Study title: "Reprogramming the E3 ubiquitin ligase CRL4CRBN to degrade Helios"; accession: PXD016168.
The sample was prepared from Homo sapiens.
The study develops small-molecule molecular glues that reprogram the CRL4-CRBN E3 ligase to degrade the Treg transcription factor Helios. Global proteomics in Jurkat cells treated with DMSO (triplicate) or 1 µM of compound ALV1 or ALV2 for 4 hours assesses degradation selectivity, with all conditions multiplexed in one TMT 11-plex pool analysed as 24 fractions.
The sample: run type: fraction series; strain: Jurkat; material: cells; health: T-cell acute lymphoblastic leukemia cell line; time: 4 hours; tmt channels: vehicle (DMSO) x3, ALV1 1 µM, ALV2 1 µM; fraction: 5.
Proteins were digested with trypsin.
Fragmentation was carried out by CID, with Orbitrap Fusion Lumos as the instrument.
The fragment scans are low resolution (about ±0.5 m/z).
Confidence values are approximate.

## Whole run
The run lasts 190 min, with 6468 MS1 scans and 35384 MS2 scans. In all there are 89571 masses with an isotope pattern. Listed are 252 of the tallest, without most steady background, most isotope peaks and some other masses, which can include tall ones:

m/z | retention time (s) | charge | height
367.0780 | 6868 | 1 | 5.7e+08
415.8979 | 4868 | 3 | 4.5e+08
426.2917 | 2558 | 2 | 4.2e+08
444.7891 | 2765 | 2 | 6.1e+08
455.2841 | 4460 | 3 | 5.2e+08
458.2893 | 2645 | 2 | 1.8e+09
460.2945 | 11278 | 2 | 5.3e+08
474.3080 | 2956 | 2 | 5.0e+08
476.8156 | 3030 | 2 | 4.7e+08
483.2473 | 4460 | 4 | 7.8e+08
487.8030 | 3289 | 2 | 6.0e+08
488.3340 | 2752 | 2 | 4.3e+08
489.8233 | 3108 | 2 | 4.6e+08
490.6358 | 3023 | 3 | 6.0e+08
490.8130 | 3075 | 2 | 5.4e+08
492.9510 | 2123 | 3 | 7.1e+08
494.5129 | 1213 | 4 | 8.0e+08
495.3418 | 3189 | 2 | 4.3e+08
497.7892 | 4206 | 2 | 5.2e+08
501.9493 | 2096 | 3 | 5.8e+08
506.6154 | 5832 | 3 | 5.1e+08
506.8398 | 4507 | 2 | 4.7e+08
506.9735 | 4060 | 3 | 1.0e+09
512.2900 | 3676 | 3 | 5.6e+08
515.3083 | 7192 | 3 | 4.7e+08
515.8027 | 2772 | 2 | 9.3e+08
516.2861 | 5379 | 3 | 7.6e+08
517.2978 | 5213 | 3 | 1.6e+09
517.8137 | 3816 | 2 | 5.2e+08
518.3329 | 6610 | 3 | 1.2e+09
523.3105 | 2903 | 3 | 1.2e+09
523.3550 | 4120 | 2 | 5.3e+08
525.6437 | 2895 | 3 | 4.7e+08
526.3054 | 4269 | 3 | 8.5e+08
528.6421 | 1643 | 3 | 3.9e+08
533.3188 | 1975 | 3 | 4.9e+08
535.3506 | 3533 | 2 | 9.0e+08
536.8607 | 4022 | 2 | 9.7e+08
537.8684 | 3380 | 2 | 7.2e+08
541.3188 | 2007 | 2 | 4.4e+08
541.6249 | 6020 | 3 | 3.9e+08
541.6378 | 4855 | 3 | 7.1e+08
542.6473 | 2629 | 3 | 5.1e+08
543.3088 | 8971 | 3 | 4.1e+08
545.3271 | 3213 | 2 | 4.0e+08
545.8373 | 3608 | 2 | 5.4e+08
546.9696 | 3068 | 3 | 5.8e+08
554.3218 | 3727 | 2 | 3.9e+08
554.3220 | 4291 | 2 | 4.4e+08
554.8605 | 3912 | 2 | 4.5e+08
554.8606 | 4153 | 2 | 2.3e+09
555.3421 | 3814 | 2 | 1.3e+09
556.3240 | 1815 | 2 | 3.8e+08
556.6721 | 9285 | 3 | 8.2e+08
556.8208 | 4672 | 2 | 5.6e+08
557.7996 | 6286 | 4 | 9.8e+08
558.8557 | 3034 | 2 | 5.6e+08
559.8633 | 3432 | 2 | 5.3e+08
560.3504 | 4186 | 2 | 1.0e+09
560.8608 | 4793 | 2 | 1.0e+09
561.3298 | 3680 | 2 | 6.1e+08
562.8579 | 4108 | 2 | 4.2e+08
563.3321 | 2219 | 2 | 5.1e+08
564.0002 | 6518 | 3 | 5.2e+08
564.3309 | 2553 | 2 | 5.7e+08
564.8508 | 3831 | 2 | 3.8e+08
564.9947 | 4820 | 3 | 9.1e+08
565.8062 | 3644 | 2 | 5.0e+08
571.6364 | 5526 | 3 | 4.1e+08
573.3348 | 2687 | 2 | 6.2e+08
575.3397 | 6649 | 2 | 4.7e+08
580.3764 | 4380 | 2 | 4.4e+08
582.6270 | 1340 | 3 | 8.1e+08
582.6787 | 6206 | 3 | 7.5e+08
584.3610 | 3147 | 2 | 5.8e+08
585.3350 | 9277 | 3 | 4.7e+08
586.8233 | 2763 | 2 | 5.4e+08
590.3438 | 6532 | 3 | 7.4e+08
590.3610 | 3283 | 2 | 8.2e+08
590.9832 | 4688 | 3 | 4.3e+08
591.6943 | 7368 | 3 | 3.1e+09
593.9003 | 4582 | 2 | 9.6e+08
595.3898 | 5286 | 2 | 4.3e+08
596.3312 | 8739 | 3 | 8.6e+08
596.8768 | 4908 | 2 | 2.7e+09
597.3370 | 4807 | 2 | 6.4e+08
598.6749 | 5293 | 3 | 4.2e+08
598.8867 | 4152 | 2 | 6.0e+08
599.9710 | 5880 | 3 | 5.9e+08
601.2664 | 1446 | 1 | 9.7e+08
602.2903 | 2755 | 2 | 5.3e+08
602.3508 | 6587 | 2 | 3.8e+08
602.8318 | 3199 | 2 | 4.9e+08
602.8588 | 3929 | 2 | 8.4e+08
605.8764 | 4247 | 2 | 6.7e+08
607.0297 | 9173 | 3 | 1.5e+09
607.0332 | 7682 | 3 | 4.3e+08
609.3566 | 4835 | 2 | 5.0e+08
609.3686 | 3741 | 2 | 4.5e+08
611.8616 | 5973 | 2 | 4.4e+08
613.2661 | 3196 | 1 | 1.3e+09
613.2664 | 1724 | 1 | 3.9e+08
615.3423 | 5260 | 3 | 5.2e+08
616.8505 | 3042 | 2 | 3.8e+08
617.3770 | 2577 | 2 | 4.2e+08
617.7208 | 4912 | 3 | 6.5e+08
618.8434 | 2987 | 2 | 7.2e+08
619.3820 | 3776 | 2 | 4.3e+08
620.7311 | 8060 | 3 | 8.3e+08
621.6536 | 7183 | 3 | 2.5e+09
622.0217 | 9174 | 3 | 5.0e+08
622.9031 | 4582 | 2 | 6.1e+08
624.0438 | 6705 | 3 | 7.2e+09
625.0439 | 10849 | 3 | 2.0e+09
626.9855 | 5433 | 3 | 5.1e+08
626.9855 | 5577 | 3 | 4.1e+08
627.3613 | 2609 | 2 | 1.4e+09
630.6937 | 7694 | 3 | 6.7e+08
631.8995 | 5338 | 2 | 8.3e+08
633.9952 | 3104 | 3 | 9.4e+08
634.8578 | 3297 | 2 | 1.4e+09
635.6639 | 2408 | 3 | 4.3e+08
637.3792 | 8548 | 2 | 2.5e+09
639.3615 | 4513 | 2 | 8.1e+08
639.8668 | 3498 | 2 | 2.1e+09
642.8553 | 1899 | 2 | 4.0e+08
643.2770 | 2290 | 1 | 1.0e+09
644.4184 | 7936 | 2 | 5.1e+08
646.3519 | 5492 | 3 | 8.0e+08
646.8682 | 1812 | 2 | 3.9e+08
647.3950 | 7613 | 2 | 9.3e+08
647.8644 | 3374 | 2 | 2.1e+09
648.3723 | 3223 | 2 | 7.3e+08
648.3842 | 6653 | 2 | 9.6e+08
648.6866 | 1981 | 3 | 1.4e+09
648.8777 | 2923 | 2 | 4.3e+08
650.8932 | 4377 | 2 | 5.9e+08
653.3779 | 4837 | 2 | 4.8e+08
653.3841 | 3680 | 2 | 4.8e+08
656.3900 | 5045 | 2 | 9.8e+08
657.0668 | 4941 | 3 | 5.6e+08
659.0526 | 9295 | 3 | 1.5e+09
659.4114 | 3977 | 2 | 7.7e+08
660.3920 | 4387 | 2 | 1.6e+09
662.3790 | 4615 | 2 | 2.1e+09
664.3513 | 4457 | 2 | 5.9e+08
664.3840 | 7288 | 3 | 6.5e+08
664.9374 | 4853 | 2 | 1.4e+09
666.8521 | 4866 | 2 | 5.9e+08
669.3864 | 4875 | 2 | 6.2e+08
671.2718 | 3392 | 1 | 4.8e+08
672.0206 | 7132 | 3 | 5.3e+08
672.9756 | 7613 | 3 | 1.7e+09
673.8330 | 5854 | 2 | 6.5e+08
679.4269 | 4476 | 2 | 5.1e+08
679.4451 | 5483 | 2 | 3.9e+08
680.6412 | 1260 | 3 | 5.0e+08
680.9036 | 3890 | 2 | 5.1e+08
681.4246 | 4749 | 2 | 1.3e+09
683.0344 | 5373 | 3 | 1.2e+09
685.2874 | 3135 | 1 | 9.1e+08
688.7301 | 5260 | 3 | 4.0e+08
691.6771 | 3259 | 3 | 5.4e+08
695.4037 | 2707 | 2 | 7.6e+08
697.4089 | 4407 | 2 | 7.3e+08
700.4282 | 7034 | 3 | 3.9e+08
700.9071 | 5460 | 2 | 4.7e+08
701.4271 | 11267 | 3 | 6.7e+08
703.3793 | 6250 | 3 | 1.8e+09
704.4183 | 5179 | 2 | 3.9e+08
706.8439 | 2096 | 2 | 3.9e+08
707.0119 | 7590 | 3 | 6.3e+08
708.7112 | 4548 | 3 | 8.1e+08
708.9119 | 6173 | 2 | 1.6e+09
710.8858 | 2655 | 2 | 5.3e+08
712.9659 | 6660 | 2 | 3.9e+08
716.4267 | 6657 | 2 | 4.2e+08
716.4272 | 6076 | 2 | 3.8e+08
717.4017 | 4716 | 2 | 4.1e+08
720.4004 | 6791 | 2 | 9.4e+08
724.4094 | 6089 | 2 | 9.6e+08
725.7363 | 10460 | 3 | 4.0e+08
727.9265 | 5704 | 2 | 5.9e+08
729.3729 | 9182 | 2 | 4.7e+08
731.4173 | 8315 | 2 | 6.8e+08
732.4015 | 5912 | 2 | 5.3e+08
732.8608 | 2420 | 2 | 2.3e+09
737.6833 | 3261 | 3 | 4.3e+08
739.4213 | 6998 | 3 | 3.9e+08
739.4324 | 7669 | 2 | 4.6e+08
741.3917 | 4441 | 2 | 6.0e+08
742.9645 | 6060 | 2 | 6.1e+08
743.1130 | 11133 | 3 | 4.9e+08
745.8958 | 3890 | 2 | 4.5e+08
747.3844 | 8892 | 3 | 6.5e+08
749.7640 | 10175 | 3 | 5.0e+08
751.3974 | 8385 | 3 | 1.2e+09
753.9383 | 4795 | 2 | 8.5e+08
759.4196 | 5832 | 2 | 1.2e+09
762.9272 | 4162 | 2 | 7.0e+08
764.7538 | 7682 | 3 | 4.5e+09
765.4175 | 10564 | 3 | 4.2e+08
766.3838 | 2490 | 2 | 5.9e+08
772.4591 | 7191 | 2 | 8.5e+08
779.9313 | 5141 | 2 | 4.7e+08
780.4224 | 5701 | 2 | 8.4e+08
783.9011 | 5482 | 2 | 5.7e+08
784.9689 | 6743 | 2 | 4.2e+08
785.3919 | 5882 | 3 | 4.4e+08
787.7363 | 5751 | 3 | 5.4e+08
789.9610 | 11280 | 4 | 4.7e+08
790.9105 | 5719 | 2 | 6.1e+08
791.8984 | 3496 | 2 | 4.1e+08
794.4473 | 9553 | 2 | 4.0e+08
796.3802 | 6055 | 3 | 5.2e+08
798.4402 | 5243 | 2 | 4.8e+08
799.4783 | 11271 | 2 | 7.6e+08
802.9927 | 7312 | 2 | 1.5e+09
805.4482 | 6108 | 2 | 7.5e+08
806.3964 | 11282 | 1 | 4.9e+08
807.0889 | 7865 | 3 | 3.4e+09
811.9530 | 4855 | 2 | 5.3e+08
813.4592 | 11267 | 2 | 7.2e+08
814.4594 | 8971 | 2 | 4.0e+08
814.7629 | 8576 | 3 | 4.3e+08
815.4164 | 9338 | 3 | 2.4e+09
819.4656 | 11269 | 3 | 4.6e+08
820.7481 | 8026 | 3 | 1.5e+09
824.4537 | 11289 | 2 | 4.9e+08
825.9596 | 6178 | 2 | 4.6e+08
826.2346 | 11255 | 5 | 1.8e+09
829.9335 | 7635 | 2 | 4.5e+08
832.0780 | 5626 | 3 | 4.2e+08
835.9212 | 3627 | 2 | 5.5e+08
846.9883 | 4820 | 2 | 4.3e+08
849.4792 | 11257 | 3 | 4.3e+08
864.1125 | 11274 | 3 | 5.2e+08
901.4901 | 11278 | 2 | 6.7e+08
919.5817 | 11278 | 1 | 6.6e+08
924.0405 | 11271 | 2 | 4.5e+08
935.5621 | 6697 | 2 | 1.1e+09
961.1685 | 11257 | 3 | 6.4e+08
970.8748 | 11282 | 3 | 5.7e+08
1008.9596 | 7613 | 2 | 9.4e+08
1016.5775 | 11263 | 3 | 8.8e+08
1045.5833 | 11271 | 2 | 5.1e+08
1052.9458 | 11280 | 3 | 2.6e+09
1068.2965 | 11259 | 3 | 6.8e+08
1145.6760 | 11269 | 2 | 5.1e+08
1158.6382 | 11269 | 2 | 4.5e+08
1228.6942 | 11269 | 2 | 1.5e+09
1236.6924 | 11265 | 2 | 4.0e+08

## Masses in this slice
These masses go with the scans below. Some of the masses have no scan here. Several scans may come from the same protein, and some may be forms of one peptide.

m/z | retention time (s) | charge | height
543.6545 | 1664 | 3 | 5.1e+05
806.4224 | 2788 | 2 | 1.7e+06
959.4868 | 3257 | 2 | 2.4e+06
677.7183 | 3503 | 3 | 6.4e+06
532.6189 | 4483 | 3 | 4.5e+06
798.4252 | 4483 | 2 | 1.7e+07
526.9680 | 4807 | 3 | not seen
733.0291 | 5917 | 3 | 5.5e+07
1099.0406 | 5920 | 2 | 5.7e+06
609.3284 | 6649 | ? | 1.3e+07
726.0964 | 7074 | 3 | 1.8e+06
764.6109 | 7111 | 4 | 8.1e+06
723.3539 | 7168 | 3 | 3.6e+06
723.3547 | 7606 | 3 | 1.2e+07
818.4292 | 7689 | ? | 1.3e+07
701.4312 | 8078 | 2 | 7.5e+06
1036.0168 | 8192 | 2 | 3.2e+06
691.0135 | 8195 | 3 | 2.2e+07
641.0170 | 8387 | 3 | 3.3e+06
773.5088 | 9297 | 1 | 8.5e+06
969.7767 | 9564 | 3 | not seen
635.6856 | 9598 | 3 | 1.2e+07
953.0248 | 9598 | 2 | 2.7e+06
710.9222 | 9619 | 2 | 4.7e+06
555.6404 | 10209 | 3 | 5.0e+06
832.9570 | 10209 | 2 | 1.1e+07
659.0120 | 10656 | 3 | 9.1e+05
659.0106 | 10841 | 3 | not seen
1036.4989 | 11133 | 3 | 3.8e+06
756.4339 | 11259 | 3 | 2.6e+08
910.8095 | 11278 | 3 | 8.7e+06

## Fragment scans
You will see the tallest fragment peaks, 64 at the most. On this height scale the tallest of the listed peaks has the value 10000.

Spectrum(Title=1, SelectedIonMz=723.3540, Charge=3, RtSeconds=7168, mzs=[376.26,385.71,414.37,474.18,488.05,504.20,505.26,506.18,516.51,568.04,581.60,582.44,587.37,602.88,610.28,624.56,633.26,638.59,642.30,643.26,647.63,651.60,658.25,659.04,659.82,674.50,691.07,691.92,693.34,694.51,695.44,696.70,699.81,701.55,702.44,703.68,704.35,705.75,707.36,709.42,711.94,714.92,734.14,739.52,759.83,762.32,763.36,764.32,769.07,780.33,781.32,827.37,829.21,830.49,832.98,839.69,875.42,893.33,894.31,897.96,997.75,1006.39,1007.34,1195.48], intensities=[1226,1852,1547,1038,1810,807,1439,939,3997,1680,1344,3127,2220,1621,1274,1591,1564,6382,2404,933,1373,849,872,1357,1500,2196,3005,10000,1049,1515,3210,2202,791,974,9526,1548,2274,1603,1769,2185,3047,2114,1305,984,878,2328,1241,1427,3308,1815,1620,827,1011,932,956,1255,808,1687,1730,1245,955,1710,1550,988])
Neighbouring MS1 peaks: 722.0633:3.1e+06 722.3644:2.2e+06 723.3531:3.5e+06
Best match: [TMT6plex]-FQHQGFGMLLM[Oxidation]EEAER
Certainty: 99%
Other contenders: none in contention
Protein: Elongator complex protein 3 (ELP3, Q9H9T3)
Fragment assignments: 385.71 b4++ | 414.37 b5++ | 504.20 y4+ | 505.26 b2+ | 516.51 b7++ | 633.26 y5+ | 638.59 b9++ | 642.30 b3+ | 643.26 b3+ isotope | 699.81 y12++ | 780.33 y6+ | 827.37 b5+ | 893.33 y7+ | 997.75 b15++ | 1006.39 y8+

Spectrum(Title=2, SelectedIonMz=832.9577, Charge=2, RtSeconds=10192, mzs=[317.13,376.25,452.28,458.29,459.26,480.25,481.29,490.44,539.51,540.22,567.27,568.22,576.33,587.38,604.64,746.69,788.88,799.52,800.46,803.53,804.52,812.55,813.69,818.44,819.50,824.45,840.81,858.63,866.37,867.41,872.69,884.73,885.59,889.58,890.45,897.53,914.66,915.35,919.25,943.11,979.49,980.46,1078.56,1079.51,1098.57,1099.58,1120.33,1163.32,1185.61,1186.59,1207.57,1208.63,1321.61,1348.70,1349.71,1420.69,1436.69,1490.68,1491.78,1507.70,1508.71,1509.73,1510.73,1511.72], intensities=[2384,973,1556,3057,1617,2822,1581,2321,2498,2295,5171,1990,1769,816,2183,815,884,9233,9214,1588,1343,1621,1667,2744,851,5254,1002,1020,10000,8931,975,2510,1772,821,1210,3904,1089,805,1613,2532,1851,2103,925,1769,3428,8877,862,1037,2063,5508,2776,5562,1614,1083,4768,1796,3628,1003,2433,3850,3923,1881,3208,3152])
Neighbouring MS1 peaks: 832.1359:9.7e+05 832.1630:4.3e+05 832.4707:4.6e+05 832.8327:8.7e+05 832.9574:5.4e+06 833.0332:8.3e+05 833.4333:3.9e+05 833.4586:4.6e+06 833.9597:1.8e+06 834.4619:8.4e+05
Best match: [TMT6plex]-SYSPSDLVELVAR
Certainty: 99%
Other contenders: none in contention
Protein: Elongator complex protein 3 (ELP3, Q9H9T3)
Fragment assignments: 317.13 b1+ | 452.28 a2+ | 458.29 y4+ | 480.25 b2+ | 567.27 b3+ | 568.22 b3+ isotope | 587.38 y5+ | 799.52 y7+ | 866.37 b6+ | 897.53 y8-NH3+ | 979.49 b7+ | 1078.56 b8+ | 1098.57 y10+ | 1185.61 y11+ | 1207.57 b9+ | 1348.70 y12+ | 1490.68 b12+

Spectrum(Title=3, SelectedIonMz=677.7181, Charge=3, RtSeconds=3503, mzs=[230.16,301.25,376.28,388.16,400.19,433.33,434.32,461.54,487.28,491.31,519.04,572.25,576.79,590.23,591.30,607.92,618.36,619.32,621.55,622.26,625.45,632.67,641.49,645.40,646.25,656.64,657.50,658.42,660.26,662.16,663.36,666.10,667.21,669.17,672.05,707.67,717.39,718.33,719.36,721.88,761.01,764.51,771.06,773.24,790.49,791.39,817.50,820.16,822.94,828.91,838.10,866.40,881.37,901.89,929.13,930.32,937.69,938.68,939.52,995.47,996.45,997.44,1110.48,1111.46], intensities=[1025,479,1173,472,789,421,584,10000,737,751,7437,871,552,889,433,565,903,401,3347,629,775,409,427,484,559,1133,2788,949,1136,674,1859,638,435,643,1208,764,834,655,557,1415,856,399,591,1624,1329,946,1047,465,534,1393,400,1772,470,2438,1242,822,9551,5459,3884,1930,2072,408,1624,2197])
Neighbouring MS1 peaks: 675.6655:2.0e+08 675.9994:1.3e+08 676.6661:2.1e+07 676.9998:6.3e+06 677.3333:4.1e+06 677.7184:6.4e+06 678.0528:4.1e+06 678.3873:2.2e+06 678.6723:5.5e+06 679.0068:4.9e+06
Best match: [TMT6plex]-ASVMVYDDTSK[TMT6plex]K[TMT6plex]
Certainty: 99%
Other contenders: none in contention
Protein: Ena/VASP-like protein (EVL, Q9UI08)
Fragment assignments: 301.25 b1+ | 376.28 y1+ | 388.16 b2+ | 461.54 y4++ | 487.28 b3+ | 519.04 y5++ | 590.23 a4+ | 618.36 b4+ | 619.32 b4+ isotope | 672.05 p-H2O+++ | 707.67 y8++ | 717.39 b5+ | 773.24 y9++ | 828.91 b11++ | 866.40 y11++ | 995.47 b7+ | 1110.48 b8+

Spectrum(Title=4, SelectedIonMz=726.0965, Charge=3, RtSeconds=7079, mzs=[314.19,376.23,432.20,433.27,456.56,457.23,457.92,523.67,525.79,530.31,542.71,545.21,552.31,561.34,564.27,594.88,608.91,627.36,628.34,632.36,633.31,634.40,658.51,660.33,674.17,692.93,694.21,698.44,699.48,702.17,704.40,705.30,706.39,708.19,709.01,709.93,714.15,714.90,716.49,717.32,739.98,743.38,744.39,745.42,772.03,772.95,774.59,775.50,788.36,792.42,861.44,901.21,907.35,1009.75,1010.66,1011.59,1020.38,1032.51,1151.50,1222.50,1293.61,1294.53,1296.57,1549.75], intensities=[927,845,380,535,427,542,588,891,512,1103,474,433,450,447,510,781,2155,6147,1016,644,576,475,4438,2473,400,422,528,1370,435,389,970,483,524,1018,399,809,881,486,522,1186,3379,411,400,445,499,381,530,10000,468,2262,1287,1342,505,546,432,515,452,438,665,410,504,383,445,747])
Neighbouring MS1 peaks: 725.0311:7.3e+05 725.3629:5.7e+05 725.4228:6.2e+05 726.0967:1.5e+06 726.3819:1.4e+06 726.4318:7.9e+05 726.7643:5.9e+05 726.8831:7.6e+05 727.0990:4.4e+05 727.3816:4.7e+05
Best match: [TMT6plex]-SGK[TMT6plex]WEGLVYAPPGK[TMT6plex]
Certainty: 99%
Other contenders: none in contention
Protein: Thyroid hormone receptor-associated protein 3 (THRAP3, Q9Y2W1)
Fragment assignments: 314.19 y4++ | 376.23 y1+ | 433.27 y2+ | 523.67 b5++ | 530.31 y3+ | 552.31 b6++ | 608.91 b7++ | 627.36 y4+ | 628.34 y4+ isotope | 658.51 b8++ | 698.44 y5+ | 699.48 y5+ isotope | 739.98 b9++ | 775.50 b10++ | 861.44 y6+ | 901.21 b13++ | 1549.75 b10+

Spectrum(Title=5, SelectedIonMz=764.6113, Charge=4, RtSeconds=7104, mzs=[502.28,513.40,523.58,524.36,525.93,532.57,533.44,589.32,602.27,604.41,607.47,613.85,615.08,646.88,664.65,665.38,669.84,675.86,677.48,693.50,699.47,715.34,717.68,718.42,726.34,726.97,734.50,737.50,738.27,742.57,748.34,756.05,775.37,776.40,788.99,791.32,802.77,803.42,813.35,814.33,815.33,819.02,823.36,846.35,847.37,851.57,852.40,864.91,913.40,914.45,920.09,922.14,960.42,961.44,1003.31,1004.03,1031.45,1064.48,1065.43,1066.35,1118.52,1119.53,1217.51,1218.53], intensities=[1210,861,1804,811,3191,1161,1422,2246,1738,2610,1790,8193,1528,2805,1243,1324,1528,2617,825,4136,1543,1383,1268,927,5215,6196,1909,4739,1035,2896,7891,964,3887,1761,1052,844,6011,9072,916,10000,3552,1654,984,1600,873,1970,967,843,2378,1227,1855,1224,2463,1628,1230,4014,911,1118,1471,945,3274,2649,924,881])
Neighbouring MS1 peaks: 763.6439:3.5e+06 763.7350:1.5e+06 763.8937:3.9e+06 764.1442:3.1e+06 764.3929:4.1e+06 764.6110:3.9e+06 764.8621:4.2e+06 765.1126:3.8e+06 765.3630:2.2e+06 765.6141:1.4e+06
Best match: [TMT6plex]-DQEPDVHYDFEPHVSANAWSPVMR
Certainty: 99%
Other contenders: none in contention
Protein: Rho GTPase-activating protein 45 (ARHGAP45, Q92619)
Fragment assignments: 502.28 y4+ | 525.93 b7++ | 589.32 y5+ | 602.27 b3+ | 607.47 b8++ | 613.85 b13+++ | 699.47 b4+ or b16+++ | 726.34 y13++ | 737.50 b17+++ | 748.34 y19+++ | 775.37 y6+ | 776.40 y6+ isotope | 791.32 y14++ | 802.77 b11++ | 814.33 b5+ | 815.33 b5+ isotope | 846.35 y7+ | 847.37 y7+ isotope | 851.57 b12++ | 864.91 y15++ | 913.40 b6+ | 914.45 b6+ isotope | 920.09 b13++ | 922.14 y16++ | 960.42 y8+ | 961.44 y8+ isotope | 1031.45 y9+ | 1118.52 y10+ | 1119.53 y10+ isotope | 1217.51 y11+ | 1218.53 y11+ isotope

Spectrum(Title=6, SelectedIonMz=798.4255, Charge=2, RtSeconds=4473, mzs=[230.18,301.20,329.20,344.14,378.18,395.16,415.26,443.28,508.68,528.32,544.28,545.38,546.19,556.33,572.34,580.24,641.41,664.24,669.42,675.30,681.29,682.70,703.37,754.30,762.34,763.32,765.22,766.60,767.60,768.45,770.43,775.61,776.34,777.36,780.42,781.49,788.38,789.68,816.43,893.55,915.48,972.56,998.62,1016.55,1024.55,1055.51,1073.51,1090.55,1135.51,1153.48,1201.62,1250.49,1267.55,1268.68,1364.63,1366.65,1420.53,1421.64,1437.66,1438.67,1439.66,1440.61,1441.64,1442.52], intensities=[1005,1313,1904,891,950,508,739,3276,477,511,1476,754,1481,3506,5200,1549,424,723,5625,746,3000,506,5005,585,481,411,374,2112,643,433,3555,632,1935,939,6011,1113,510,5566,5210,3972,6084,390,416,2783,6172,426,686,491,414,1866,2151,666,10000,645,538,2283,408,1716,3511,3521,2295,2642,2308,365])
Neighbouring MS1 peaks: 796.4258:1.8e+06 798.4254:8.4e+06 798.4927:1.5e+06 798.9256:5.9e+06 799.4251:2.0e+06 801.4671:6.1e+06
Best match: [TMT6plex]-VNEMIVTGQYGR
Certainty: 99%
Other contenders: none in contention
Protein: Large ribosomal subunit protein bL21m (MRPL21, Q7Z2W9)
Fragment assignments: 301.20 a1+ | 329.20 b1+ | 378.18 y3-NH3+ | 395.16 y3+ | 415.26 a2+ | 443.28 b2+ | 544.28 a3+ | 572.34 b3+ | 580.24 y5+ | 664.24 y6-NH3+ | 675.30 a4+ | 681.29 y6+ | 703.37 b4+ | 762.34 y7-H2O+ | 780.42 y7+ | 781.49 y7+ isotope | 788.38 a5+ | 789.68 p-H2O++ | 816.43 b5+ | 893.55 y8+ | 915.48 b6+ | 998.62 b7-H2O+ | 1016.55 b7+ | 1024.55 y9+ | 1055.51 b8-H2O+ | 1073.51 b8+ | 1135.51 y10-H2O+ | 1153.48 y10+ | 1201.62 b9+ | 1250.49 y11-NH3+ | 1267.55 y11+ | 1268.68 y11+ isotope | 1364.63 b10+ | 1421.64 b11+

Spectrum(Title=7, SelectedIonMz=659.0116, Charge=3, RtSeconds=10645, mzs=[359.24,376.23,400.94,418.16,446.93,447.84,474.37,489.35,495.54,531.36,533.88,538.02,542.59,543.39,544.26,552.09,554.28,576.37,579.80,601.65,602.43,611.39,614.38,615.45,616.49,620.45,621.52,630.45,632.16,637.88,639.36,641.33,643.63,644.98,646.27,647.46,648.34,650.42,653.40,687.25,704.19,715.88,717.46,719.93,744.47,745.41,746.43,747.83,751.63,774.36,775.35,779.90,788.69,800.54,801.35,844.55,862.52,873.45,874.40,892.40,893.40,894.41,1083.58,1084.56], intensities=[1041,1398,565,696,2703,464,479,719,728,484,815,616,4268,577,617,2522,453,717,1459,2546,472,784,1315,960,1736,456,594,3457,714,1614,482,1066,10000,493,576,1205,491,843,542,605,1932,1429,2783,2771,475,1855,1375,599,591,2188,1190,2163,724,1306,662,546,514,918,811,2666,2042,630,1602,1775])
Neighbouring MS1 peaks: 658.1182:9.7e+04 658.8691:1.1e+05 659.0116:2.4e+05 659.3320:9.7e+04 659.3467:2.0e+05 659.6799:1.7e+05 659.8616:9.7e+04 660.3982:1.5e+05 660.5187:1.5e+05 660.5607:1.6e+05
Best match: [TMT6plex]-AEALMM[Oxidation]PLVDQLENR
Certainty: 95%
Other contenders: none in contention
Protein: HEAT repeat-containing protein 1 (HEATR1, Q9H583)
Fragment assignments: 418.16 y3+ | 531.36 y4+ | 542.59 y9++ | 552.09 b8++ | 601.65 b9++ | 614.38 b4+ | 641.33 y5-H2O+ | 717.46 a5+ | 745.41 b5+ | 774.36 y6+ | 775.35 y6+ isotope | 779.90 b12++ | 873.45 y7+ | 892.40 b6+ | 1083.58 y9+ | 1084.56 b8-H2O+

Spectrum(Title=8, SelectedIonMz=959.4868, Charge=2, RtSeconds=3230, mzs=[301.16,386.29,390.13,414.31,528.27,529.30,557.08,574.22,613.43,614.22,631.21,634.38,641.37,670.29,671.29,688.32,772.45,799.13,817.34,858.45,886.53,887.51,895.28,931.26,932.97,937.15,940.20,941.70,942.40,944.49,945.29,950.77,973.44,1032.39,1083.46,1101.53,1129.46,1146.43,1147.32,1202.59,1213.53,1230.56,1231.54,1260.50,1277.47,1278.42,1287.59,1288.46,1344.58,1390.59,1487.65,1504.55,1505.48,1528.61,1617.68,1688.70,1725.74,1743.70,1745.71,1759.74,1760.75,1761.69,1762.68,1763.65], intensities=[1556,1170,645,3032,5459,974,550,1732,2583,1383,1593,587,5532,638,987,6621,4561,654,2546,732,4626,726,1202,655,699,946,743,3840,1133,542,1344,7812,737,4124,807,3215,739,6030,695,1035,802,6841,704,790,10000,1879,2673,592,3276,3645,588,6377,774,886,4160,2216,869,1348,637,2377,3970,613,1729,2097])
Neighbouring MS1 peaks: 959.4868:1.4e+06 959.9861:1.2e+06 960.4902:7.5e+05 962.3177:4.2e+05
Best match: [TMT6plex]-ALNIMNSQEGGPSSQR
Certainty: 99%
Other contenders: none in contention
Protein: Ena/VASP-like protein (EVL, Q9UI08)
Fragment assignments: 301.16 b1+ | 386.29 a2+ | 390.13 y3+ | 414.31 b2+ | 528.27 b3+ | 529.30 b3+ isotope | 557.08 y5-NH3+ | 574.22 y5+ | 613.43 a4+ | 631.21 y6+ | 641.37 b4+ | 670.29 y7-H2O+ | 671.29 y7-NH3+ | 688.32 y7+ | 772.45 b5+ | 817.34 y8+ | 858.45 a6+ | 886.53 b6+ | 887.51 b6+ isotope | 945.29 y9+ | 950.77 p-H2O++ | 973.44 b7+ | 1032.39 y10+ | 1083.46 b8-H2O+ | 1101.53 b8+ | 1129.46 y11-NH3+ | 1146.43 y11+ | 1147.32 y11+ isotope | 1202.59 a9+ | 1213.53 b9-NH3+ | 1230.56 b9+ | 1231.54 b9+ isotope | 1260.50 y12-NH3+ | 1277.47 y12+ | 1278.42 y12+ isotope | 1287.59 b10+ | 1288.46 b10+ isotope | 1344.58 b11+ | 1390.59 y13+ | 1487.65 y14-NH3+ | 1504.55 y14+ | 1505.48 y14+ isotope | 1528.61 b13+ | 1617.68 y15+ | 1725.74 b15-H2O+ | 1743.70 b15+

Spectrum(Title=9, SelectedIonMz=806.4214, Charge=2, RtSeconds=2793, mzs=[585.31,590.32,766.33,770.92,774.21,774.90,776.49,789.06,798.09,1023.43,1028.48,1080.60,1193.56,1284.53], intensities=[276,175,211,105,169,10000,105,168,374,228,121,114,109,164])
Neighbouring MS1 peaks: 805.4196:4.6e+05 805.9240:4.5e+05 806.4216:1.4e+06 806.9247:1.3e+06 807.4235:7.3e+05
Best match: [TMT6plex]-VNEM[Oxidation]IVTGQYGR
Certainty: 60%
Other contenders: none in contention
Protein: Large ribosomal subunit protein bL21m (MRPL21, Q7Z2W9), if the peptide is right
Fragment assignments: 585.31 y10++ | 1023.43 y9-NH3+

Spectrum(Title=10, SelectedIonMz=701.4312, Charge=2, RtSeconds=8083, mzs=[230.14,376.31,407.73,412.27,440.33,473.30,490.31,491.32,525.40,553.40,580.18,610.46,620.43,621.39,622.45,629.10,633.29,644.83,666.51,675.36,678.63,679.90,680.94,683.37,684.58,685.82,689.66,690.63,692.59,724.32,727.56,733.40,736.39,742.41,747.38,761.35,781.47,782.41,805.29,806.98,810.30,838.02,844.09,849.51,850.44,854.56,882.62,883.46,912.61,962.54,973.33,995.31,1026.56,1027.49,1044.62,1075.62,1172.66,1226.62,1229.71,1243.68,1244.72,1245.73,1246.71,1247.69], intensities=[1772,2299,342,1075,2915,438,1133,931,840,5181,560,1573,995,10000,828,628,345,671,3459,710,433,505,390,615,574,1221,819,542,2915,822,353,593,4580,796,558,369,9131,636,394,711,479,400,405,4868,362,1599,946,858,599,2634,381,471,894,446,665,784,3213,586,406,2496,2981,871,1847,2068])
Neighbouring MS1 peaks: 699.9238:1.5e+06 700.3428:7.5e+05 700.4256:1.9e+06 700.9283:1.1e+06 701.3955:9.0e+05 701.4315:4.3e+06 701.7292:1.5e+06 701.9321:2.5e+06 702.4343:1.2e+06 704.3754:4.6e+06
Best match: [TMT6plex]-PLLIDMNK[TMT6plex]
Certainty: 99%
Other contenders: none in contention
Protein: Plectin (PLEC, Q15149)
Fragment assignments: 376.31 y1+ | 412.27 a2+ | 440.33 b2+ | 473.30 y2-NH3+ | 490.31 y2+ | 525.40 a3+ | 553.40 b3+ | 621.39 y3+ | 622.45 y3+ isotope | 666.51 b4+ | 692.59 p-H2O++ | 736.39 y4+ | 781.47 b5+ | 782.41 b5+ isotope | 849.51 y5+ | 850.44 y5+ isotope | 912.61 b6+ | 962.54 y6+ | 1026.56 b7+ | 1027.49 b7+ isotope | 1075.62 y7+

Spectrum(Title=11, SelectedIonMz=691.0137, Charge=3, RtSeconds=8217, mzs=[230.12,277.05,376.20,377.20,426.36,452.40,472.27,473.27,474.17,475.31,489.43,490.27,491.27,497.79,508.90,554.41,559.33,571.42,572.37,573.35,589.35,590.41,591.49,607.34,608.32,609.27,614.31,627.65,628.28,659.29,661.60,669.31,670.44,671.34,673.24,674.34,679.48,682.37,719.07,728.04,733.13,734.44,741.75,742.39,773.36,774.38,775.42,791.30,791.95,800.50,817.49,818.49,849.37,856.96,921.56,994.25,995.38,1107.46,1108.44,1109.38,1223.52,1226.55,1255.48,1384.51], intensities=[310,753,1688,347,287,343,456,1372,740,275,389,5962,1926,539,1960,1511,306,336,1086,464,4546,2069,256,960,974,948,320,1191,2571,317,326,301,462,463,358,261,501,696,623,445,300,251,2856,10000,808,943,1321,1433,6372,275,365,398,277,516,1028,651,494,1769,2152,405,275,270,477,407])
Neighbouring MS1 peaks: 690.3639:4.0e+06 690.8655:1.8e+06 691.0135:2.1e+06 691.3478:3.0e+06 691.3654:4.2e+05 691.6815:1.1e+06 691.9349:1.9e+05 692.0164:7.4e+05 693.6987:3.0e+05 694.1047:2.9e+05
Best match: [TMT6plex]-EEAC[Carbamidomethyl]DC[Carbamidomethyl]LFEVVNK[TMT6plex]
Certainty: 99%
Other contenders: none in contention
Protein: Exportin-T (XPOT, O43592)
Fragment assignments: 376.20 y1+ | 377.20 y1+ isotope | 472.27 y2-H2O+ | 473.27 y2-NH3+ | 490.27 y2+ | 491.27 y2+ isotope | 497.79 b6++ | 554.41 b7++ | 559.33 b3+ | 571.42 y3-H2O+ | 572.37 y3-NH3+ | 573.35 y3-NH3+ isotope | 589.35 y3+ | 590.41 y3+ isotope | 627.65 b8++ | 670.44 y4-H2O+ | 671.34 y4-NH3+ | 741.75 b10++ | 791.30 b11++ | 800.50 y5-NH3+ | 817.49 y5+ | 856.96 y12++ | 994.25 b6+ | 995.38 b6+ isotope | 1107.46 b7+

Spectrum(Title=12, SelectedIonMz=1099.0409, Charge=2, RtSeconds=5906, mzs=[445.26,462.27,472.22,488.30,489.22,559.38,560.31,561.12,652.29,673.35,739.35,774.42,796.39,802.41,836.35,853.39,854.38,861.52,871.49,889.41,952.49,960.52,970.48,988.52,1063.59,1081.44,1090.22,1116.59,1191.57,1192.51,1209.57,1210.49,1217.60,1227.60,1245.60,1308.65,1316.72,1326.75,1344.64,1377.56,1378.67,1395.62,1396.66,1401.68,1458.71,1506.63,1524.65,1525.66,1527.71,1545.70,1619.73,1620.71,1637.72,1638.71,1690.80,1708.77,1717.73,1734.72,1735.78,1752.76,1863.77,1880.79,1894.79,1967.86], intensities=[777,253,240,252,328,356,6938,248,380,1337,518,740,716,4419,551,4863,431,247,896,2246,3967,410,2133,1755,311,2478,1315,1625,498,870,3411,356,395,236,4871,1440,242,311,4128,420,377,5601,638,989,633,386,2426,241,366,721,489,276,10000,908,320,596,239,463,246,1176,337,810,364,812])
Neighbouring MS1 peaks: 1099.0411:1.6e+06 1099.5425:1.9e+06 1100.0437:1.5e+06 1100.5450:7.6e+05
Best match: [TMT6plex]-SQDLESVQEVGGSYWQR
Certainty: 99%
Other contenders: none in contention
Protein: HEAT repeat-containing protein 1 (HEATR1, Q9H583)
Fragment assignments: 445.26 b2+ | 472.22 y3-NH3+ | 489.22 y3+ | 560.31 b3+ | 561.12 b3+ isotope | 652.29 y4+ | 673.35 b4+ | 739.35 y5+ | 774.42 a5+ | 796.39 y6+ | 802.41 b5+ | 836.35 y7-NH3+ | 853.39 y7+ | 854.38 y7+ isotope | 861.52 a6+ | 871.49 b6-H2O+ | 889.41 b6+ | 952.49 y8+ | 960.52 a7+ | 970.48 b7-H2O+ | 988.52 b7+ | 1063.59 y9-H2O+ | 1081.44 y9+ | 1090.22 p-H2O++ | 1116.59 b8+ | 1191.57 y10-H2O+ | 1192.51 y10-NH3+ | 1209.57 y10+ | 1210.49 y10+ isotope | 1217.60 a9+ | 1227.60 b9-H2O+ | 1245.60 b9+ | 1308.65 y11+ | 1316.72 a10+ | 1326.75 b10-H2O+ | 1344.64 b10+ | 1377.56 y12-H2O+ | 1395.62 y12+ | 1396.66 y12+ isotope | 1401.68 b11+ | 1458.71 b12+ | 1506.63 y13-H2O+ | 1524.65 y13+ | 1525.66 y13+ isotope | 1527.71 b13-H2O+ | 1545.70 b13+ | 1619.73 y14-H2O+ | 1637.72 y14+ | 1638.71 y14+ isotope | 1690.80 b14-H2O+ | 1708.77 b14+ | 1734.72 y15-H2O+ | 1752.76 y15+ | 1863.77 y16-NH3+ | 1880.79 y16+ | 1894.79 b15+

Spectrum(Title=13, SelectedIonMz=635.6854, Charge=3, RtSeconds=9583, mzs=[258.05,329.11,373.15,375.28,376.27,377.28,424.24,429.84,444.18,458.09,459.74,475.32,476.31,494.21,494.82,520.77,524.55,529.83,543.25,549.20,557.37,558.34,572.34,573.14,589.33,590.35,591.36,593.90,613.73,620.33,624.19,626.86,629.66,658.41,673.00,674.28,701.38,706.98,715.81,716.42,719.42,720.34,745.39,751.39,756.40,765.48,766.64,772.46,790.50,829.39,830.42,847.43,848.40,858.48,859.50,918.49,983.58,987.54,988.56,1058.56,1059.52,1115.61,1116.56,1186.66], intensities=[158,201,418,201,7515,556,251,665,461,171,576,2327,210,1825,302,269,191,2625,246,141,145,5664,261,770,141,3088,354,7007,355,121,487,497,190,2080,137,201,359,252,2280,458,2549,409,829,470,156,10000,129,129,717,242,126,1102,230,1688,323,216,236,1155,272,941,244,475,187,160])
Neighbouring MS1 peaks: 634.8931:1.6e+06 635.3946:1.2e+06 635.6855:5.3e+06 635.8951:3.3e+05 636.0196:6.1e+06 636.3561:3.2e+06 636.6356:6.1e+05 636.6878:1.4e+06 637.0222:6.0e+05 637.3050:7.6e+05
Best match: [TMT6plex]-ALEMAIEAGAEDVK[TMT6plex]
Certainty: 99%
Other contenders: none in contention
Protein: Translational activator of cytochrome c oxidase 1 (TACO1, Q9BSH4)
Fragment assignments: 376.27 y1+ | 377.28 y1+ isotope | 424.24 y6++ | 459.74 y7++ | 475.32 y2+ | 476.31 y2+ isotope | 494.21 b7++ | 520.77 b8-H2O++ | 529.83 b8++ | 543.25 b3+ | 558.34 b9++ | 590.35 y3+ | 591.36 y3+ isotope | 593.90 b10++ | 658.41 b11++ | 674.28 b4+ | 701.38 y4-H2O+ | 706.98 b12-H2O++ | 715.81 b12++ | 719.42 y4+ | 720.34 y4+ isotope | 745.39 b5+ | 765.48 b13++ | 790.50 y5+ | 829.39 y6-H2O+ | 830.42 y6-H2O+ isotope | 847.43 y6+ | 848.40 y6+ isotope | 858.48 b6+ | 859.50 b6+ isotope | 918.49 y7+ | 987.54 b7+ | 988.56 b7+ isotope | 1058.56 b8+ | 1059.52 b8+ isotope | 1115.61 b9+ | 1116.56 b9+ isotope | 1186.66 b10+

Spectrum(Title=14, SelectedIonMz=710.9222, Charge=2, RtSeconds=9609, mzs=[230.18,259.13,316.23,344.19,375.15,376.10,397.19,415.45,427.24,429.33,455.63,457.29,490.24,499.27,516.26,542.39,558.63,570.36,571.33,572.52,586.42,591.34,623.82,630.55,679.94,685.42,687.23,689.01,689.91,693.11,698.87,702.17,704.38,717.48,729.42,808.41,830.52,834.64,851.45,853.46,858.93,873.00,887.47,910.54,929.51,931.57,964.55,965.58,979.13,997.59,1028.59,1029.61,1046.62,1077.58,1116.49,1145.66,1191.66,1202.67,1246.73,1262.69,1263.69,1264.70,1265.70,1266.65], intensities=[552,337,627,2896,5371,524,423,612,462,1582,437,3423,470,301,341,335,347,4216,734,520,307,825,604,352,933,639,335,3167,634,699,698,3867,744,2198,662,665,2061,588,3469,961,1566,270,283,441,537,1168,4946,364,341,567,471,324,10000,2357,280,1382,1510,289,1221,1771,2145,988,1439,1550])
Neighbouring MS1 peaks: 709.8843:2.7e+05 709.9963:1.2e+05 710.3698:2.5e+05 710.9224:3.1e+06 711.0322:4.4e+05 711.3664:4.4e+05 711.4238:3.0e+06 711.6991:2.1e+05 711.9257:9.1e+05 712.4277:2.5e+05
Best match: [TMT6plex]-NILFLTDVTR
Certainty: 99%
Other contenders: none in contention
Protein: Enolase-phosphatase E1 (ENOPH1, Q9UHY7)
Fragment assignments: 259.13 y2-NH3+ | 316.23 a1+ | 344.19 b1+ | 375.15 y3+ | 376.10 y3+ isotope | 429.33 a2+ | 457.29 b2+ | 490.24 y4+ | 542.39 a3+ | 570.36 b3+ | 571.33 b3+ isotope | 591.34 y5+ | 702.17 p-H2O++ | 704.38 y6+ | 717.48 b4+ | 830.52 b5+ | 851.45 y7+ | 931.57 b6+ | 964.55 y8+ | 965.58 y8+ isotope | 1028.59 b7-H2O+ | 1046.62 b7+ | 1077.58 y9+ | 1145.66 b8+ | 1246.73 b9+

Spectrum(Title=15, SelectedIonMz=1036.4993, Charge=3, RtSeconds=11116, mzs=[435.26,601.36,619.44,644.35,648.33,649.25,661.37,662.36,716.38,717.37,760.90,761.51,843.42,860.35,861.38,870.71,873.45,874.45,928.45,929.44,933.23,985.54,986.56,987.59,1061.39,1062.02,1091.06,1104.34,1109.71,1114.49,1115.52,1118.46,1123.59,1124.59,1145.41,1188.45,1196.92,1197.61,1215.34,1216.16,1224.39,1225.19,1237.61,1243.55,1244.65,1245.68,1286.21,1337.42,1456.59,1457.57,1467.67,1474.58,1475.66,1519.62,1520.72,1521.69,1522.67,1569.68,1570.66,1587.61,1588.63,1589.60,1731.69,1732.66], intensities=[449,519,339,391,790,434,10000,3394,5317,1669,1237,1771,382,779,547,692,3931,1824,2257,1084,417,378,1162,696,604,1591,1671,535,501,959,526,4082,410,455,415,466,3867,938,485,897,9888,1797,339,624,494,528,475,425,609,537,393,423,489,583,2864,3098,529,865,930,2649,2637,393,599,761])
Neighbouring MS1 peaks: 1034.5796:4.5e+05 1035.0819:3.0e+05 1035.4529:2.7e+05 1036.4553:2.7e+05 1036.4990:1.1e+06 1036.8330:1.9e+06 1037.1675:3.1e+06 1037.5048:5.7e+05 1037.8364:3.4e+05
Best match: [TMT6plex]-LEEDPDGEEGSSIPWNHLPDPEIFR
Certainty: 99%
Other contenders: none in contention
Protein: Zinc finger protein 24 (ZNF24, P17028)
Fragment assignments: 435.26 y3+ | 601.36 b3+ | 619.44 y10++ | 644.35 y5-NH3+ | 661.37 y5+ | 662.36 y5+ isotope | 716.38 b4+ | 717.37 b4+ isotope | 760.90 y12++ | 873.45 y7+ | 874.45 y7+ isotope | 928.45 b6+ | 929.44 b6+ isotope | 933.23 y16++ | 985.54 b7+ | 986.56 y8+ | 987.59 y8+ isotope | 1061.39 b17++ | 1114.49 b8+ | 1115.52 b8+ isotope | 1118.46 b18++ | 1123.59 y9+ | 1196.92 y21++ | 1224.39 b20++ | 1237.61 y10+ | 1243.55 b9+ | 1244.65 b9+ isotope | 1456.59 b12-H2O+ | 1457.57 b12-H2O+ isotope | 1467.67 b24++ | 1474.58 b12+ | 1520.72 y12+ | 1521.69 y12+ isotope | 1569.68 b13-H2O+ | 1587.61 b13+ | 1588.63 b13+ isotope

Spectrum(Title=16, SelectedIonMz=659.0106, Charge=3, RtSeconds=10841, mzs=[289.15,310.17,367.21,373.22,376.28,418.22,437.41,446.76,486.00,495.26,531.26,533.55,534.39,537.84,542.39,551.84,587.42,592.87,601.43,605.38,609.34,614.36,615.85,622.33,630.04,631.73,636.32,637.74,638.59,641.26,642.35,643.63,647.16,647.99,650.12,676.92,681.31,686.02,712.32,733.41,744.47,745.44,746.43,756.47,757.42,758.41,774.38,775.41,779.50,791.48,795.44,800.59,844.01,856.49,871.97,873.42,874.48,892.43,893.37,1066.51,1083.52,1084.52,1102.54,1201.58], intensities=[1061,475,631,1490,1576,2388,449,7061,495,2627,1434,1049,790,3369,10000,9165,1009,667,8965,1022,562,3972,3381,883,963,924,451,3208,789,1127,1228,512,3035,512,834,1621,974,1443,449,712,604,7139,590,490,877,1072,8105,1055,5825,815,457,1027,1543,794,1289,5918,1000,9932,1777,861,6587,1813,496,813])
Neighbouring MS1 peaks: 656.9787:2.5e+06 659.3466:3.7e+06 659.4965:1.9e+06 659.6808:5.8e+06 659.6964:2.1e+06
The same precursor as scan 7, but 3 min later. Shared peaks include that scan's b9++, b12++, y3+, y4+, y6+, y7+, y9+ and y9++.
Best match: [TMT6plex]-AEALMM[Oxidation]PLVDQLENR
Certainty: 99%
Other contenders: none in contention
Protein: HEAT repeat-containing protein 1 (HEATR1, Q9H583)
Fragment assignments: 289.15 y2+ | 373.22 b5++ | 418.22 y3+ | 437.41 y7++ | 446.76 b6++ | 495.26 b7++ | 531.26 y4+ | 542.39 y9++ | 551.84 b8++ | 601.43 b9++ | 614.36 b4+ | 615.85 y10++ | 641.26 y5-H2O+ | 642.35 y5-NH3+ | 681.31 y11++ | 745.44 b5+ | 746.43 b5+ isotope | 756.47 y6-H2O+ | 757.42 y6-NH3+ | 774.38 y6+ | 775.41 y6+ isotope | 779.50 b12++ | 844.01 b13++ | 856.49 y7-NH3+ | 873.42 y7+ | 874.48 y7+ isotope | 892.43 b6+ | 893.37 b6+ isotope | 1066.51 y9-NH3+ | 1083.52 y9+ | 1084.52 y9+ isotope | 1102.54 b8+ | 1201.58 b9+

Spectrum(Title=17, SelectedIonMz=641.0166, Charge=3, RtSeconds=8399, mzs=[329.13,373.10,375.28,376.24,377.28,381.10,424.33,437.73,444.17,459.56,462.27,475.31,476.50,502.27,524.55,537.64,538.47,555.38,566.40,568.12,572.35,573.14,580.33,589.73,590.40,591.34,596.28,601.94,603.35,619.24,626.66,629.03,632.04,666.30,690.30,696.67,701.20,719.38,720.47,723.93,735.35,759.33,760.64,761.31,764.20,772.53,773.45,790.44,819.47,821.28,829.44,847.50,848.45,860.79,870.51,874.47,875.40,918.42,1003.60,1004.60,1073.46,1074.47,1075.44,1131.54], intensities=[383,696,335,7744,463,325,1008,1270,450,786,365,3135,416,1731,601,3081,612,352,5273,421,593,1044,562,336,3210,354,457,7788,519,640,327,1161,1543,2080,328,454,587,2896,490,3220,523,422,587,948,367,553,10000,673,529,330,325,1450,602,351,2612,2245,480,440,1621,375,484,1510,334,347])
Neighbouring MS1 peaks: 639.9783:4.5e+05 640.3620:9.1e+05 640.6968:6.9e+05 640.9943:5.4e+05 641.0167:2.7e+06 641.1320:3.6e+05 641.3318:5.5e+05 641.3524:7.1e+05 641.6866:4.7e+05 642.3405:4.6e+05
Relative to scan 13, this peptide measures about 15.99 Da heavier. The peaks in common include that scan's y1+, y2+, y3+, y4+, y5+, y6+, y6++ and y7+. Moved by the same mass, divided by the ion's charge: scan 13's b4+ to 690.30, b5+ to 761.31, b6+ to 874.47, b7+ to 1003.60, b7++ to 502.27.
Best match: [TMT6plex]-ALEM[Oxidation]AIEAGAEDVK[TMT6plex]
Certainty: 99%
Other contenders: none in contention
Protein: Translational activator of cytochrome c oxidase 1 (TACO1, Q9BSH4)
Fragment assignments: 376.24 y1+ | 377.28 y1+ isotope | 424.33 y6++ | 437.73 b6++ | 475.31 y2+ | 476.50 y2+ isotope | 502.27 b7++ | 537.64 b8++ | 566.40 b9++ | 590.40 y3+ | 591.34 y3+ isotope | 601.94 b10++ | 666.30 b11++ | 690.30 b4+ | 719.38 y4+ | 720.47 y4+ isotope | 723.93 b12++ | 761.31 b5+ | 773.45 b13++ | 790.44 y5+ | 829.44 y6-H2O+ | 847.50 y6+ | 848.45 y6+ isotope | 874.47 b6+ | 875.40 b6+ isotope | 918.42 y7+ | 1003.60 b7+ | 1004.60 b7+ isotope | 1074.47 b8+ | 1075.44 b8+ isotope | 1131.54 b9+

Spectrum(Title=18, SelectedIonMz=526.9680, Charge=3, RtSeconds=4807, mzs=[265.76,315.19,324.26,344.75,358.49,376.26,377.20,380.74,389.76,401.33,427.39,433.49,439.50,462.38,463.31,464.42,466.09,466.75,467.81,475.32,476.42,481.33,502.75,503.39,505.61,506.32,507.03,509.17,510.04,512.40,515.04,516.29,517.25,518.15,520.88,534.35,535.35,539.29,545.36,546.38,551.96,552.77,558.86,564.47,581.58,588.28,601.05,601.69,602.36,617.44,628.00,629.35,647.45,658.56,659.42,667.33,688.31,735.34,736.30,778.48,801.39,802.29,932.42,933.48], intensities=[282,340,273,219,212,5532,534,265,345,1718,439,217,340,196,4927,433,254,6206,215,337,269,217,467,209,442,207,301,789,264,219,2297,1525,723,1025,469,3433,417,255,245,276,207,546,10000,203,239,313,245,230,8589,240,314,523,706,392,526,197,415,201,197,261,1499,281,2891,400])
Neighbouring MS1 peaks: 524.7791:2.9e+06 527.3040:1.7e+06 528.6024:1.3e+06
Best match: [TMT6plex]-DGNTALMIASK[TMT6plex]
Certainty: 99%
Other contenders: none in contention
Protein: Kinase D-interacting substrate of 220 kDa (KIDINS220, Q9ULH0)
Fragment assignments: 376.26 y1+ | 377.20 y1+ isotope | 389.76 y5++ | 401.33 b6++ | 463.31 y2+ | 464.42 y2+ isotope | 466.75 b7++ | 516.29 b3+ | 534.35 y3+ | 535.35 y3+ isotope | 558.86 b9++ | 602.36 b10++ | 647.45 y4+ | 688.31 b5+ | 778.48 y5+ | 801.39 b6+ | 802.29 b6+ isotope | 932.42 b7+ | 933.48 b7+ isotope

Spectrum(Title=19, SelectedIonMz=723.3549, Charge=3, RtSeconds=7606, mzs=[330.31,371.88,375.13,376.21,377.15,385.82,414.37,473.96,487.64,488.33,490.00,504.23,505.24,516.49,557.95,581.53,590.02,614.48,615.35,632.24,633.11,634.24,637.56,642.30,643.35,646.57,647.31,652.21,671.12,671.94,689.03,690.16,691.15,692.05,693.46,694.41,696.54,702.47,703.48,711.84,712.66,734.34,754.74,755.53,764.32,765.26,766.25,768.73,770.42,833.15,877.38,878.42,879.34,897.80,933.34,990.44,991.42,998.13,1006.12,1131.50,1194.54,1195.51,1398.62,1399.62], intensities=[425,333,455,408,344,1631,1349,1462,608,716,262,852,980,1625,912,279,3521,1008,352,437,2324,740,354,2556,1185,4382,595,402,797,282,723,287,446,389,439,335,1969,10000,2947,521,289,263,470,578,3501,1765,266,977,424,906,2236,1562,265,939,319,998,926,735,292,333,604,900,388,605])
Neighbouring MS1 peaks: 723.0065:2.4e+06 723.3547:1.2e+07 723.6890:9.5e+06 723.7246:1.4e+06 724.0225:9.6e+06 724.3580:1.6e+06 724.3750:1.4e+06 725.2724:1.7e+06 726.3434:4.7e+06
Same precursor as scan 1, but 7 min later. A modification may sit on another residue here, which would move the fragments between the two sites. Shared peaks include that scan's b2+, b3+, b4++, b5++, b7++, y4+ and y5+.
Best match: [TMT6plex]-FQHQGFGM[Oxidation]LLMEEAER
Certainty: 99%
Other contenders: none in contention
Protein: Elongator complex protein 3 (ELP3, Q9H9T3)
Fragment assignments: 375.13 y3+ | 385.82 b4++ | 414.37 b5++ | 504.23 y4+ | 505.24 b2+ | 516.49 b7++ | 590.02 b8++ | 633.11 y5+ | 634.24 y5+ isotope | 642.30 b3+ | 643.35 b3+ isotope | 646.57 b9++ | 702.47 b10++ | 764.32 y6+ | 765.26 y6+ isotope | 768.73 b11++ | 770.42 b4+ | 833.15 b12++ | 877.38 y7+ | 878.42 y7+ isotope | 897.80 b13++ | 990.44 y8+ | 1194.54 y10+ | 1398.62 y12+

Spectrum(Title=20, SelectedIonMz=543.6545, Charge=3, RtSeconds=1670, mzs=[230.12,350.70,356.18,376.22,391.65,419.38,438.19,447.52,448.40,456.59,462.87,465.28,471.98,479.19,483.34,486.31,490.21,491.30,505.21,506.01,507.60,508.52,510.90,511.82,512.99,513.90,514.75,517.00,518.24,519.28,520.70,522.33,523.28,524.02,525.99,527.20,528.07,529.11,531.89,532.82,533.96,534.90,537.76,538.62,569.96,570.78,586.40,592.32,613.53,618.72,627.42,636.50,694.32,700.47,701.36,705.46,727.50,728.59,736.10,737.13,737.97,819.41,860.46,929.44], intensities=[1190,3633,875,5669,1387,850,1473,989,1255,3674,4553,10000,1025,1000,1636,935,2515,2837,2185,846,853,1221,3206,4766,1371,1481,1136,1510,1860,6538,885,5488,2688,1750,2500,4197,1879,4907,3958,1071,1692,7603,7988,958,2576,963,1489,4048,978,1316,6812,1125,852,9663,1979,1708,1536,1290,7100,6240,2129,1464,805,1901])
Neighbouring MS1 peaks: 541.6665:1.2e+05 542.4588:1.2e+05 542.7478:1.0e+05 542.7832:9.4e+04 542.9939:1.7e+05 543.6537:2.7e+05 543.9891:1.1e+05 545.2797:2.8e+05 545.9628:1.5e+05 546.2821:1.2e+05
Best match: [TMT6plex]-RNPNVNLTDK[TMT6plex]
Certainty: 99%
Other contenders: none in contention
Protein: Kinase D-interacting substrate of 220 kDa (KIDINS220, Q9ULH0)
Fragment assignments: 356.18 b4++ | 376.22 y1+ | 462.87 b6++ | 483.34 b2-NH3+ | 491.30 y2+ | 517.00 y7++ | 519.28 b7++ | 537.76 p-H2O+++ | 569.96 b8++ | 592.32 y3+ | 627.42 b9++ | 694.32 b4-NH3+ | 705.46 y4+ | 819.41 y5+

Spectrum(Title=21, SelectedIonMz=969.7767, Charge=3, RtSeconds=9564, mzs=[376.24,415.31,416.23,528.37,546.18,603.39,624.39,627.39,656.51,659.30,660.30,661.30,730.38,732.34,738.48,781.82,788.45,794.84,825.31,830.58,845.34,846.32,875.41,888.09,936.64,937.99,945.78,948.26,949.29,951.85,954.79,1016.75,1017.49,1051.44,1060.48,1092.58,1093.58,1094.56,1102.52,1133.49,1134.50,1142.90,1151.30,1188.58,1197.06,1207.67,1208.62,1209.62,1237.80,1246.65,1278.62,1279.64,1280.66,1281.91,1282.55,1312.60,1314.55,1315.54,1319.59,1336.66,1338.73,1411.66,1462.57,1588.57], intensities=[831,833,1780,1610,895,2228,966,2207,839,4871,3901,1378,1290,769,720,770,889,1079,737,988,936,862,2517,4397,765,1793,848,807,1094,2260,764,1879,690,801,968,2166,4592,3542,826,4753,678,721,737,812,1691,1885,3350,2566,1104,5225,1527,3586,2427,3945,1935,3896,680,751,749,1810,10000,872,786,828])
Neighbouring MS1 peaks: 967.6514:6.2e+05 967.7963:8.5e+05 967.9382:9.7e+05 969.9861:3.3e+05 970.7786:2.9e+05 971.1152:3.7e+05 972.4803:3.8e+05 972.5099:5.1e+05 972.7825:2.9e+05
Best match: [TMT6plex]-MGLDEDNEPDNEGC[Carbamidomethyl]NLSC[Carbamidomethyl]LVAIGR
Certainty: 90%
Other contenders: none in contention
Protein: Basic helix-loop-helix ARNT-like protein 1 (BMAL1, O00327)
Fragment assignments: 416.23 y4+ | 730.38 b11++ | 781.82 y14++ | 788.45 y7+ | 794.84 b12++ | 830.58 y15-H2O++ | 875.41 y8+ | 888.09 y16++ | 1016.75 b16++ | 1051.44 b17-H2O++ | 1060.48 b17++ | 1102.52 y10+ | 1133.49 b8+ | 1134.50 b8+ isotope | 1197.06 b19++ | 1237.80 b20-H2O++ | 1246.65 b20++ | 1281.91 b21++ | 1319.59 y12+ | 1338.73 b22++ | 1588.57 b12+

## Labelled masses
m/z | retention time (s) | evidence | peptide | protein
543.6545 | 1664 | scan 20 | [TMT6plex]-RNPNVNLTDK[TMT6plex] | KIDINS220
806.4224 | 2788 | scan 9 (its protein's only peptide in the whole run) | [TMT6plex]-VNEM[Oxidation]IVTGQYGR (uncertain) | MRPL21, if the peptide is right (rests on one peptide)
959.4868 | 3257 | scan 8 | [TMT6plex]-ALNIMNSQEGGPSSQR | EVL
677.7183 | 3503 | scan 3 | [TMT6plex]-ASVMVYDDTSK[TMT6plex]K[TMT6plex] | EVL
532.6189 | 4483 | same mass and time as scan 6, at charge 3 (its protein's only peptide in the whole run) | [TMT6plex]-VNEMIVTGQYGR | MRPL21 (rests on one peptide)
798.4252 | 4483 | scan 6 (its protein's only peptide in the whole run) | [TMT6plex]-VNEMIVTGQYGR | MRPL21 (rests on one peptide)
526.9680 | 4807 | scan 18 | [TMT6plex]-DGNTALMIASK[TMT6plex] | KIDINS220
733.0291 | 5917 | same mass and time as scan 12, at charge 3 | [TMT6plex]-SQDLESVQEVGGSYWQR | HEATR1
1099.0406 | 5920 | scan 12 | [TMT6plex]-SQDLESVQEVGGSYWQR | HEATR1
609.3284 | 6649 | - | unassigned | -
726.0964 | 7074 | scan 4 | [TMT6plex]-SGK[TMT6plex]WEGLVYAPPGK[TMT6plex] | THRAP3
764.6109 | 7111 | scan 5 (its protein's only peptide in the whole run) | [TMT6plex]-DQEPDVHYDFEPHVSANAWSPVMR | ARHGAP45 (rests on one peptide)
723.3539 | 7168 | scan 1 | [TMT6plex]-FQHQGFGMLLM[Oxidation]EEAER | ELP3
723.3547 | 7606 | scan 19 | [TMT6plex]-FQHQGFGM[Oxidation]LLMEEAER | ELP3
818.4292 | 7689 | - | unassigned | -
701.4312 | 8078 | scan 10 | [TMT6plex]-PLLIDMNK[TMT6plex] | PLEC
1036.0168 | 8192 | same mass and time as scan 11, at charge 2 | [TMT6plex]-EEAC[Carbamidomethyl]DC[Carbamidomethyl]LFEVVNK[TMT6plex] | XPOT
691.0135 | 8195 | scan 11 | [TMT6plex]-EEAC[Carbamidomethyl]DC[Carbamidomethyl]LFEVVNK[TMT6plex] | XPOT
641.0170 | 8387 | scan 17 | [TMT6plex]-ALEM[Oxidation]AIEAGAEDVK[TMT6plex] | TACO1
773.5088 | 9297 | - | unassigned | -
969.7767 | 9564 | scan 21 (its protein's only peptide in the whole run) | [TMT6plex]-MGLDEDNEPDNEGC[Carbamidomethyl]NLSC[Carbamidomethyl]LVAIGR | BMAL1 (rests on one peptide)
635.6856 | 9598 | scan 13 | [TMT6plex]-ALEMAIEAGAEDVK[TMT6plex] | TACO1
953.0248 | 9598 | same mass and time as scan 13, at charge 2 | [TMT6plex]-ALEMAIEAGAEDVK[TMT6plex] | TACO1
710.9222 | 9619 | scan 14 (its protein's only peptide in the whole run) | [TMT6plex]-NILFLTDVTR | ENOPH1 (rests on one peptide)
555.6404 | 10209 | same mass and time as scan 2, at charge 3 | [TMT6plex]-SYSPSDLVELVAR | ELP3
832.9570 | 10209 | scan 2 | [TMT6plex]-SYSPSDLVELVAR | ELP3
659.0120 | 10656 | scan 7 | [TMT6plex]-AEALMM[Oxidation]PLVDQLENR | HEATR1
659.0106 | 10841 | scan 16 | [TMT6plex]-AEALMM[Oxidation]PLVDQLENR | HEATR1
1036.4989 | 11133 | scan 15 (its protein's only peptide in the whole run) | [TMT6plex]-LEEDPDGEEGSSIPWNHLPDPEIFR | ZNF24 (rests on one peptide)
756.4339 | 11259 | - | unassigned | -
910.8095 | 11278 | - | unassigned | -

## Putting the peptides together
- Scans 1, 2 and 19: 2 peptides of Elongator complex protein 3 (ELP3, Q9H9T3). These scans cover residues 339-351 and 492-507 of its 547 residues.
- Scans 3 and 8: 2 peptides of Ena/VASP-like protein (EVL, Q9UI08). These scans cover residues 11-22 and 108-123 of its 416 residues.
- Scans 7, 12 and 16: 2 peptides of HEAT repeat-containing protein 1 (HEATR1, Q9H583). These scans cover residues 1190-1206 and 2016-2030 of its 2144 residues.
- Scans 18 and 20: 2 peptides of Kinase D-interacting substrate of 220 kDa (KIDINS220, Q9ULH0). These scans cover residues 225-245 of its 1771 residues.